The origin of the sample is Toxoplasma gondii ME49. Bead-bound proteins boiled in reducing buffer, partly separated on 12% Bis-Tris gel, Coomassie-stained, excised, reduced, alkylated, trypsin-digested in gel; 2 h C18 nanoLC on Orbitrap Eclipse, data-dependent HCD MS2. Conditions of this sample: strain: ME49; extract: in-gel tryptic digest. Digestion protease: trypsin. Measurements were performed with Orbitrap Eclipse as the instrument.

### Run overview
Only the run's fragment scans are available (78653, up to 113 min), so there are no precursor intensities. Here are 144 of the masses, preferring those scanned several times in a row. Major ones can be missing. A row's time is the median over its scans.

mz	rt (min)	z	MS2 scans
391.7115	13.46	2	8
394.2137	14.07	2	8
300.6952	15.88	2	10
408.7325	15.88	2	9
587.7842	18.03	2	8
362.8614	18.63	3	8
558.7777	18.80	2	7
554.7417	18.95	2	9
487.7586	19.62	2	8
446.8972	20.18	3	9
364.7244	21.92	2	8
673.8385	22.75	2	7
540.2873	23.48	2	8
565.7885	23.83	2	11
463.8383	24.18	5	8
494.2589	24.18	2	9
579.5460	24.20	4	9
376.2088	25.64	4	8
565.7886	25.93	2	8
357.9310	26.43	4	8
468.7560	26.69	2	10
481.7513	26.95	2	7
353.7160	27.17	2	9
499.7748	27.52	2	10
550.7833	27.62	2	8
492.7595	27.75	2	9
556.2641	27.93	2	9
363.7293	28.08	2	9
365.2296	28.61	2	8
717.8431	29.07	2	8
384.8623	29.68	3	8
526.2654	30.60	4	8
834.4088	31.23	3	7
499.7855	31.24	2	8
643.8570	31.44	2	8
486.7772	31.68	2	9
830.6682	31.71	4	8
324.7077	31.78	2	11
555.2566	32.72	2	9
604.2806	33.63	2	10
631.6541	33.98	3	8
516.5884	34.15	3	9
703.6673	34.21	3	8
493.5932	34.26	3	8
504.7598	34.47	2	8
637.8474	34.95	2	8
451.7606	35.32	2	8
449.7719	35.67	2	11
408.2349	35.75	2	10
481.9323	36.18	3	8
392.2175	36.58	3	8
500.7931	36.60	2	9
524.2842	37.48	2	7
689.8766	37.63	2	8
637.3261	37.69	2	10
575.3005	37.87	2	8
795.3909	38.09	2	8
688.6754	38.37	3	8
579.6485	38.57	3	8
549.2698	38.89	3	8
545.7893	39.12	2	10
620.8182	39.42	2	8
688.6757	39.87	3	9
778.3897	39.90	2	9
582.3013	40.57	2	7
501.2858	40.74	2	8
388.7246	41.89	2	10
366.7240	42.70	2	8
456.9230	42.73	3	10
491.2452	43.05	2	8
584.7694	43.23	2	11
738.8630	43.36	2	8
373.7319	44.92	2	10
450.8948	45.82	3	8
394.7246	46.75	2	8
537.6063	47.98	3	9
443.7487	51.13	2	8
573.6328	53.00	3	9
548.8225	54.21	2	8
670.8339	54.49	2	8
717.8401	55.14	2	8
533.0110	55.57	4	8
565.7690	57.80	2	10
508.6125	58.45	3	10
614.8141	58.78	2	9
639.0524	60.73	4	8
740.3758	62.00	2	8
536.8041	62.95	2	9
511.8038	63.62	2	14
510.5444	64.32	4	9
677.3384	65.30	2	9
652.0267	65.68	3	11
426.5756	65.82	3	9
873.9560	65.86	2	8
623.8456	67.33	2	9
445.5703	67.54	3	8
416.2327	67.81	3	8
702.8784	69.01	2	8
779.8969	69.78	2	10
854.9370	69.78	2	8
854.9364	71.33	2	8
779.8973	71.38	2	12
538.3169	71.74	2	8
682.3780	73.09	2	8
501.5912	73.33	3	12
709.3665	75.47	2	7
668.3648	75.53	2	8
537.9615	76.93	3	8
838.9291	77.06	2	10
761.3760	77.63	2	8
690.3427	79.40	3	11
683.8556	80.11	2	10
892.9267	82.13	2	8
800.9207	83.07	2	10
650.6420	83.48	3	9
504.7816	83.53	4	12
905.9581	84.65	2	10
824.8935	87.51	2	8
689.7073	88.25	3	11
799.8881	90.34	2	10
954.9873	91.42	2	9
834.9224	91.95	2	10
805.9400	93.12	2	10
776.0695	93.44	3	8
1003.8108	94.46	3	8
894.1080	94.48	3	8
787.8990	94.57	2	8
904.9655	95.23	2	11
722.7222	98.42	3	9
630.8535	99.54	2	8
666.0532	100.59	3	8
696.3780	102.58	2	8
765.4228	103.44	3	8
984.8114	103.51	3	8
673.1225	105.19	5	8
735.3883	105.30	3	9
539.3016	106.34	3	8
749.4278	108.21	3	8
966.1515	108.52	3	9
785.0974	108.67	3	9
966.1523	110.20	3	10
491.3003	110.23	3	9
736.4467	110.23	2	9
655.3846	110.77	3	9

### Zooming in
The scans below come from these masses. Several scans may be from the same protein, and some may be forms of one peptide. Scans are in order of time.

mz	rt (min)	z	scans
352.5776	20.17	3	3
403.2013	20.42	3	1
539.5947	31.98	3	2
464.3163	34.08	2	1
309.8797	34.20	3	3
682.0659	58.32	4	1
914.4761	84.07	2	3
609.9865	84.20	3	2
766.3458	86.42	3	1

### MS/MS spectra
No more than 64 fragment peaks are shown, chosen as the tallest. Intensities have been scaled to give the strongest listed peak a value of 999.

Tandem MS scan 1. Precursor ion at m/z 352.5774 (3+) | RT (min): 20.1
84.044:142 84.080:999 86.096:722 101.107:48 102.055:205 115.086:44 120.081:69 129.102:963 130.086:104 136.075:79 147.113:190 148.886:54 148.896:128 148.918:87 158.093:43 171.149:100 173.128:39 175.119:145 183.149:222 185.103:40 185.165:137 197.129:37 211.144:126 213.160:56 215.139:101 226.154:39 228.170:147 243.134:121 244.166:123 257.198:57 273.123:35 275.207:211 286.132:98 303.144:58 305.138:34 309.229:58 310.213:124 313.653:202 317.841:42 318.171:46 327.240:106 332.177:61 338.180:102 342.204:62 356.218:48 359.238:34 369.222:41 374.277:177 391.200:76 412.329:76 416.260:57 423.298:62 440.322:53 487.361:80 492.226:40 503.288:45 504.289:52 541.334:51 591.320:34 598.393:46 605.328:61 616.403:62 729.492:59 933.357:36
Annotated peaks: y(1) 147.113 | y(2) 275.207 | y(3) 374.277 | y(4) 487.361 | y(5) 616.403 | y(6) 729.492 | b(2) 228.170 | b(3) 327.240 | b(4) 440.322 | y(1)-18 129.102 | y(1)-17 130.086 | y(2)-18 257.198 | y(5)-18 598.393 | b(2)-17 211.144 | b(3)-18 309.229 | b(3)-17 310.213 | b(4)-17 423.298 | a(1) 101.107 | a(4) 412.329 | internal-VLE 342.204 | internal-LEI 356.218 | immonium E-18 84.044 | immonium K-17 84.080 | immonium L/I 86.096 | immonium E 102.055
Call: KVVLEIVKK
Reliability: high, 99%
Protein: SCP family extracellular subfamily protein (TGME49_239890, A0A125YJB6)

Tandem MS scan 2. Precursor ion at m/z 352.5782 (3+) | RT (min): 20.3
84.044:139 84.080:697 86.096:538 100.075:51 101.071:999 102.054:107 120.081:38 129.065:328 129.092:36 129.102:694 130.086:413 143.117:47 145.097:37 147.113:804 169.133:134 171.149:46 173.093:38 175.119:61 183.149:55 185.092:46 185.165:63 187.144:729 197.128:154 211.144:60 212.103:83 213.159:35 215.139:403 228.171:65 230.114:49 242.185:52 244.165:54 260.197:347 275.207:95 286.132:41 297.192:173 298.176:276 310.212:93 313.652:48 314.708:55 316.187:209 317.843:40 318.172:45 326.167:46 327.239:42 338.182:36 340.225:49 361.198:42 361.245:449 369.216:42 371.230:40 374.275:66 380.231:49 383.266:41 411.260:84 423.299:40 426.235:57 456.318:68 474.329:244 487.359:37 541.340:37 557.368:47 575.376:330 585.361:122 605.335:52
The same precursor as scan 1 and at about the same time. Shared peaks include that scan's b(2), b(3), y(1), y(2), y(3) and y(4).
Annotated peaks: y(1) 147.113 | y(2) 275.207 | y(3) 374.275 | y(4) 487.359 | b(2) 228.171 | b(3) 327.239 | y(1)-18 129.102 | y(1)-17 130.086 | b(2)-17 211.144 | b(3)-17 310.212 | b(4)-17 423.299 | immonium E-18 84.044 | immonium K-17 84.080 | immonium L/I 86.096 | immonium E 102.054
Call: KVVLEIVKK
Reliability: high, 99%
Protein: SCP family extracellular subfamily protein (TGME49_239890, A0A125YJB6)

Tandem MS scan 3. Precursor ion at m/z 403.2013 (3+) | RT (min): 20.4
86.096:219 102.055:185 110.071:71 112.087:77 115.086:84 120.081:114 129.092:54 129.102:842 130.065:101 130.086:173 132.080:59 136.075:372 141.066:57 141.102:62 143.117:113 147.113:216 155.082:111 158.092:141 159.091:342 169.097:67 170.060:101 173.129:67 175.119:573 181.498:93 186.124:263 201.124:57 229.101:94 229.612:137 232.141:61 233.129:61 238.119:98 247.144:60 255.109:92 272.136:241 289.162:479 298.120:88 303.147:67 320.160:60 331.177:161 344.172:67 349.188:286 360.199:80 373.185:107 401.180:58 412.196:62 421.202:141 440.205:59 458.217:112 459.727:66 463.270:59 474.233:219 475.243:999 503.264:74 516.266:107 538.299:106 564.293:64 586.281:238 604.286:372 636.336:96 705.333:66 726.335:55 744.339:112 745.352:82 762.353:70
Annotated peaks: y(1) 175.119 | y(2) 289.162 | y(3) 475.243 | y(4) 604.286 | y(5) 705.333 | y(6) 762.353 | b(2) 186.124 | b(3) 349.188 | b(5) 503.264 | y(1)-17 158.092 | y(2)-17 272.136 | y(3)-17 458.217 | y(3)-17^2 229.612 | y(4)-18 586.281 | y(6)-18 744.339 | y(7)-18^2 421.202 | b(2)-17 169.097 | b(3)-18 331.177 | internal-PG 155.082 | immonium E 102.055 | immonium R-17 112.087 | immonium Y 136.075 | immonium W 159.091
Call: GKYPGTEWNR
Reliability: high, 99%
Protein: SCP family extracellular subfamily protein (TGME49_239890, A0A125YJB6)

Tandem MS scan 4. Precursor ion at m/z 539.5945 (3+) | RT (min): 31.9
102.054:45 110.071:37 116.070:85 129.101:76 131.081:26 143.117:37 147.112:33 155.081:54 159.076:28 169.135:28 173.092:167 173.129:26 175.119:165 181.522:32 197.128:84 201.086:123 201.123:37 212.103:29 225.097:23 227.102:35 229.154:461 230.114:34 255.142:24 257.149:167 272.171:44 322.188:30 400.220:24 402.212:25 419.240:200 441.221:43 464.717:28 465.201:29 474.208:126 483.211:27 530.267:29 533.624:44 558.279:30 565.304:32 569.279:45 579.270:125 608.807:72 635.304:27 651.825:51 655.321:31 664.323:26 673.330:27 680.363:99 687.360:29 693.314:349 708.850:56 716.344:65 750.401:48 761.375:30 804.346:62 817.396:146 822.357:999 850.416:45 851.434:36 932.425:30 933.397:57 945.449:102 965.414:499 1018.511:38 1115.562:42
Annotated peaks: y(1) 175.119 | y(3) 441.221 | y(4) 569.279 | y(5) 716.344 | y(6) 817.396 | y(7) 945.449 | y(9) 1115.562 | y(9)^2 558.279 | y(10)^2 608.807 | y(11)^2 673.330 | y(12)^2 708.850 | b(2) 201.086 | y(7)-17^2 464.717 | y(11)-18^2 664.323 | a(2) 173.092 | internal-TGLQ 400.220 | immonium E 102.054 | immonium H 110.071
Call: AEAETGLQTFQHER
Reliability: high, 99%
Protein: SCP family extracellular subfamily protein (TGME49_239890, A0A125YJB6)

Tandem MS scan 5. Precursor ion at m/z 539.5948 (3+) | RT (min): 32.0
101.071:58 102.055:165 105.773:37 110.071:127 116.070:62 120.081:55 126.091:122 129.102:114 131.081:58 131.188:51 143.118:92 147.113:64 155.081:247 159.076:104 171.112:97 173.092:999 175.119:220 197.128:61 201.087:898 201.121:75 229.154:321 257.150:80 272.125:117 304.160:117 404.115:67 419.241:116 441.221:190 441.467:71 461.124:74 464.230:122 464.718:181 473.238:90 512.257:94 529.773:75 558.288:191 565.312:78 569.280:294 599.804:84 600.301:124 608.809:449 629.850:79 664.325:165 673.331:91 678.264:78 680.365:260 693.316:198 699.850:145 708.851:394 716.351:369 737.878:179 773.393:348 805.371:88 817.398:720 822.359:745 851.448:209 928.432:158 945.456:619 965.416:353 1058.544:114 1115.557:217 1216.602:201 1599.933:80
Same precursor as scan 4 and at about the same time. The peaks in common include that scan's y(5), y(6), y(7), y(9), y(9)^2, y(10)^2, y(11)^2 and y(12)^2.
Annotated peaks: y(1) 175.119 | y(2) 304.160 | y(3) 441.221 | y(4) 569.280 | y(5) 716.351 | y(6) 817.398 | y(7) 945.456 | y(7)^2 473.238 | y(8) 1058.544 | y(8)^2 529.773 | y(9) 1115.557 | y(9)^2 558.288 | y(10) 1216.602 | y(10)^2 608.809 | y(11)^2 673.331 | y(12)^2 708.851 | b(2) 201.087 | b(3) 272.125 | y(7)-17 928.432 | y(7)-18^2 464.230 | y(7)-17^2 464.718 | y(10)-18^2 599.804 | y(10)-17^2 600.301 | y(11)-18^2 664.325 | y(12)-18^2 699.850 | a(2) 173.092 | internal-TG-28 131.081 | internal-GL-28 143.118 | internal-TG 159.076 | internal-GL 171.112 | immonium Q 101.071 | immonium E 102.055 | immonium H 110.071 | immonium F 120.081
Call: AEAETGLQTFQHER
Reliability: high, 99%
Protein: SCP family extracellular subfamily protein (TGME49_239890, A0A125YJB6)

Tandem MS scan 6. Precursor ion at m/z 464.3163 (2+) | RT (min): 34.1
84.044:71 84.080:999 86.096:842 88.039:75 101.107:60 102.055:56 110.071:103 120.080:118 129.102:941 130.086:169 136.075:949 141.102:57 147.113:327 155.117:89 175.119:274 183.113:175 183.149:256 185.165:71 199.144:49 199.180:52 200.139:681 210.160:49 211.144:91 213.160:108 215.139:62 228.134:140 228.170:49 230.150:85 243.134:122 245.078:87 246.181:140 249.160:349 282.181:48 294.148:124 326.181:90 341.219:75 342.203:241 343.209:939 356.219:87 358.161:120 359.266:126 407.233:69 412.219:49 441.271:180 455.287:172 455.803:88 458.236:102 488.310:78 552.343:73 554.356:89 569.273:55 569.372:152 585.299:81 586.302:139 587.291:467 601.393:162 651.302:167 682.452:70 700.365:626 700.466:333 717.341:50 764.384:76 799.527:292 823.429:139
Against scan 1, the neutral mass is about 128.09 Da lighter. Shared peaks include that scan's b(2) and y(1). Moved by the same mass: scan 1's y(3) to 246.181 (y(2) here), y(4) to 359.266 (y(3) here), y(5) to 488.310 (y(4) here), y(6) to 601.393 (y(5) here).
Annotated peaks: y(1) 147.113 | y(2) 246.181 | y(3) 359.266 | y(4) 488.310 | y(5) 601.393 | y(6) 700.466 | y(7) 799.527 | b(2) 228.170 | b(5) 569.372 | b(6) 682.452 | y(1)-18 129.102 | y(1)-17 130.086 | b(2)-18 210.160 | b(2)-17 211.144 | b(5)-17 552.343 | a(1) 101.107 | precursor-17^2 455.803 | internal-VLE 342.203 | internal-LEI 356.219 | internal-VVLE 441.271 | internal-VLEI 455.287 | immonium E-18 84.044 | immonium K-17 84.080 | immonium L/I 86.096 | immonium E 102.055
Call: KVVLEIVK
Reliability: high, 99%
Protein: SCP family extracellular subfamily protein (TGME49_239890, A0A125YJB6)

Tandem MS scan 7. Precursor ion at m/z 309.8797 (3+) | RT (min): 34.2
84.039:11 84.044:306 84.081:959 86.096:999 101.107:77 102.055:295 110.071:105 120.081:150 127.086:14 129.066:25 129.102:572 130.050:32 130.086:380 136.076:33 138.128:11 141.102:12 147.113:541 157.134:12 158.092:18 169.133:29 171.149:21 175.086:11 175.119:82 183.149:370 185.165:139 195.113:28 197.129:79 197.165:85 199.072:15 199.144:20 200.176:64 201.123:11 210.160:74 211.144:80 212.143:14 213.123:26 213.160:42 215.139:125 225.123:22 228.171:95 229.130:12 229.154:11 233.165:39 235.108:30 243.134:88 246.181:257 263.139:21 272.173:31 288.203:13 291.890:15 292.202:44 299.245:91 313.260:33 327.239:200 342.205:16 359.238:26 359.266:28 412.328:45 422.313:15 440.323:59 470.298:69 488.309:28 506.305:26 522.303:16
Same neutral mass as scan 6, in a different charge state and at about the same time. The peaks in common include scan 6's b(2), y(1), y(2), y(3) and y(4).
Annotated peaks: y(1) 147.113 | y(2) 246.181 | y(3) 359.266 | y(4) 488.309 | b(2) 228.171 | b(3) 327.239 | b(4) 440.323 | y(1)-18 129.102 | y(1)-17 130.086 | y(2)-17 229.154 | y(4)-18 470.298 | b(2)-18 210.160 | b(2)-17 211.144 | b(4)-18 422.313 | a(1) 101.107 | a(2) 200.176 | a(3) 299.245 | a(4) 412.328 | internal-VV-28 171.149 | internal-VL-28 185.165 | internal-VV 199.144 | internal-VL 213.160 | internal-LE-28 215.139 | internal-LE-18 225.123 | internal-LE 243.134 | internal-VLE 342.205 | immonium E-18 84.044 | immonium K-17 84.081 | immonium L/I 86.096 | immonium E 102.055
Call: KVVLEIVK
Reliability: high, 99%
Protein: SCP family extracellular subfamily protein (TGME49_239890, A0A125YJB6)

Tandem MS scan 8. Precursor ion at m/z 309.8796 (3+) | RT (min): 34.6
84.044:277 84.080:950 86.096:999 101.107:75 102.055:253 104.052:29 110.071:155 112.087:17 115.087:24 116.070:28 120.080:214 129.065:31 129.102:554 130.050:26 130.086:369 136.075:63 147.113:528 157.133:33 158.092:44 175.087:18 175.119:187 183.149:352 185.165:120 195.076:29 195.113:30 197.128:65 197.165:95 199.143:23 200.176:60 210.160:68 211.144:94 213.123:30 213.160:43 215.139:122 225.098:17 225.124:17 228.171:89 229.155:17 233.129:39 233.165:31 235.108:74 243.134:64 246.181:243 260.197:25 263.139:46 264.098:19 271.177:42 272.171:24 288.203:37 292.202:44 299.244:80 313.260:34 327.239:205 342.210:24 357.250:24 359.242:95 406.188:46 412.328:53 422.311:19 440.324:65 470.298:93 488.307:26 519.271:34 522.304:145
Same precursor as scan 7 and at about the same time. Shared peaks include that scan's b(2), b(3), b(4), y(1), y(2) and y(4).
Annotated peaks: y(1) 147.113 | y(2) 246.181 | y(4) 488.307 | b(2) 228.171 | b(3) 327.239 | b(4) 440.324 | y(1)-18 129.102 | y(1)-17 130.086 | y(2)-17 229.155 | y(4)-18 470.298 | b(2)-18 210.160 | b(2)-17 211.144 | b(4)-18 422.311 | a(1) 101.107 | a(2) 200.176 | a(3) 299.244 | a(4) 412.328 | immonium E-18 84.044 | immonium K-17 84.080 | immonium L/I 86.096 | immonium E 102.055
Call: KVVLEIVK
Reliability: high, 98%
Protein: SCP family extracellular subfamily protein (TGME49_239890, A0A125YJB6)

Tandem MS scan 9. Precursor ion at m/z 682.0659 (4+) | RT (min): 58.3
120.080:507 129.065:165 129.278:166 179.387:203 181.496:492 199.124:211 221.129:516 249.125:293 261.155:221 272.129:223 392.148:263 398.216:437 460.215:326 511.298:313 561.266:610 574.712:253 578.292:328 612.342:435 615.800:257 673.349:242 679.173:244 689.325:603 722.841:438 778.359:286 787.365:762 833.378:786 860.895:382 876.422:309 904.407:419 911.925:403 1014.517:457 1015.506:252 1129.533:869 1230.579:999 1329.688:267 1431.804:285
Annotated peaks: y(2) 261.155 | y(3) 398.216 | y(4) 511.298 | y(5) 612.342 | y(8) 1014.517 | y(9) 1129.533 | y(10) 1230.579 | y(10)^2 615.800 | y(12)^2 722.841 | y(13)^2 787.365 | y(14)^2 860.895 | b(4) 460.215 | b(5) 561.266 | b(6) 689.325 | b(8) 833.378 | b(9) 904.407 | y(13)-18^2 778.359 | b(5)-18^2 272.129 | a(9) 876.422 | internal-GA 129.065 | internal-TF-28 221.129 | internal-TF 249.125 | internal-FED 392.148 | immonium F 120.080
Call: SRDTTQSGATFEDVTDEC[Carbamidomethyl]LTLHNK
Reliability: high, 99%
Protein: SCP family extracellular subfamily protein (TGME49_239890, A0A125YJB6)

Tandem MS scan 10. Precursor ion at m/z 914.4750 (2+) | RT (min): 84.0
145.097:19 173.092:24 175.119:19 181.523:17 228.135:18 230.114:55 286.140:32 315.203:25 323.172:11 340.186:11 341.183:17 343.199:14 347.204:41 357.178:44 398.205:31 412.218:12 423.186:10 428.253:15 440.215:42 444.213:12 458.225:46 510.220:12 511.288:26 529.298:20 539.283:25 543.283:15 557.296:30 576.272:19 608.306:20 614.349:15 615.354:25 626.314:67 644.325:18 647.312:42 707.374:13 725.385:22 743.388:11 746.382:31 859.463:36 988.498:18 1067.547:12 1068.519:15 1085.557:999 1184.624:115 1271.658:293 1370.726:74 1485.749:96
Annotated peaks: y(1) 175.119 | y(3) 347.204 | y(5) 576.272 | y(6) 647.312 | y(7) 746.382 | y(8) 859.463 | y(9) 988.498 | y(10) 1085.557 | y(10)^2 543.283 | y(11) 1184.624 | y(12) 1271.658 | y(13) 1370.726 | y(14) 1485.749 | b(2) 173.092 | b(3) 230.114 | b(4) 343.199 | b(5) 458.225 | b(6) 557.296 | b(7) 644.325 | b(8) 743.388 | y(10)-18 1067.547 | b(5)-18 440.215 | b(6)-18 539.283 | b(7)-18 626.314 | b(8)-18 725.385 | a(2) 145.097 | a(4) 315.203 | a(6) 529.298 | internal-GLD 286.140 | internal-PEL 340.186 | internal-AGLD 357.178
Call: TAGLDVSVPELVANDTAR
Reliability: high, 99%
Protein: SCP family extracellular subfamily protein (TGME49_239890, A0A125YJB6)

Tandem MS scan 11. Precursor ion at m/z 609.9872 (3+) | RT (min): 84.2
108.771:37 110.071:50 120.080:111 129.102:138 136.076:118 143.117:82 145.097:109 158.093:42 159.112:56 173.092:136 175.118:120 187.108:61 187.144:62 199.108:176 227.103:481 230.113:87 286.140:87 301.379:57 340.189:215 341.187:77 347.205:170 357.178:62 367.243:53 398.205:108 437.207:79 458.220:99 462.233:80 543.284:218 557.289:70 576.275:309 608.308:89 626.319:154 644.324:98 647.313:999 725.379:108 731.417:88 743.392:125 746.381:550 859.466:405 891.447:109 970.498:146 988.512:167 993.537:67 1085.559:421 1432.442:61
Same neutral mass as scan 10, in a different charge state and at about the same time. Shared peaks include scan 10's y(3), y(5), y(6), y(7), y(8), y(9), y(10) and y(10)^2.
Annotated peaks: y(1) 175.118 | y(3) 347.205 | y(4) 462.233 | y(5) 576.275 | y(6) 647.313 | y(7) 746.381 | y(8) 859.466 | y(9) 988.512 | y(10) 1085.559 | y(10)^2 543.284 | b(2) 173.092 | b(3) 230.113 | b(5) 458.220 | b(6) 557.289 | b(7) 644.324 | b(8) 743.392 | y(1)-17 158.093 | y(9)-18 970.498 | b(7)-18 626.319 | b(8)-18 725.379 | a(2) 145.097 | internal-VS-28 159.112 | internal-VS 187.108 | internal-PE-28 199.108 | internal-PE 227.103 | internal-GLD 286.140 | internal-PEL 340.189 | internal-AGLD 357.178
Call: TAGLDVSVPELVANDTAR
Reliability: high, 99%
Protein: SCP family extracellular subfamily protein (TGME49_239890, A0A125YJB6)

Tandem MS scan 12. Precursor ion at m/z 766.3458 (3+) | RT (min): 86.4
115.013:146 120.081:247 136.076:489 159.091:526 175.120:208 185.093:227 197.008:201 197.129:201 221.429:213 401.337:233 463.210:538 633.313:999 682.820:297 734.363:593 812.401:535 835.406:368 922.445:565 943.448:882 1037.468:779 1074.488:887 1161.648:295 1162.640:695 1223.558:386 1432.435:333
Annotated peaks: y(1) 175.120 | y(4) 463.210 | y(6) 633.313 | y(7) 734.363 | y(8) 835.406 | y(9) 922.445 | y(10) 1037.468 | y(11) 1223.558 | b(8) 812.401 | b(9) 943.448 | b(10) 1074.488 | immonium F 120.081 | immonium W 159.091
Call: GAIGHFTQMMWDSTTGLGC[Carbamidomethyl]AR
Reliability: high, 99%
Protein: SCP family extracellular subfamily protein (TGME49_239890, A0A125YJB6)

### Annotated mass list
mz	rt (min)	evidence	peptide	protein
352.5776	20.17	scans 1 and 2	KVVLEIVKK	SCP family extracellular subfamily protein (A0A125YJB6)
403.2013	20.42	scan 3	GKYPGTEWNR	SCP family extracellular subfamily protein (A0A125YJB6)
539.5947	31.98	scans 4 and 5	AEAETGLQTFQHER	SCP family extracellular subfamily protein (A0A125YJB6)
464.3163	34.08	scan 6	KVVLEIVK	SCP family extracellular subfamily protein (A0A125YJB6)
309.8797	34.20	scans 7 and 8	KVVLEIVK	SCP family extracellular subfamily protein (A0A125YJB6)
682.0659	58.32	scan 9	SRDTTQSGATFEDVTDEC[Carbamidomethyl]LTLHNK	SCP family extracellular subfamily protein (A0A125YJB6)
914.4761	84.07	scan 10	TAGLDVSVPELVANDTAR	SCP family extracellular subfamily protein (A0A125YJB6)
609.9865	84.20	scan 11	TAGLDVSVPELVANDTAR	SCP family extracellular subfamily protein (A0A125YJB6)
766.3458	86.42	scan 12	GAIGHFTQMMWDSTTGLGC[Carbamidomethyl]AR	SCP family extracellular subfamily protein (A0A125YJB6)

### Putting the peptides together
- Scans 1, 2, 3, 4, 5, 6, 7, 8, 9, 10, 11 and 12: 7 peptides of SCP family extracellular subfamily protein (TGME49_239890, A0A125YJB6). These scans cover residues 34-71, 74-100, 148-157 and 159-179 of its 246 residues.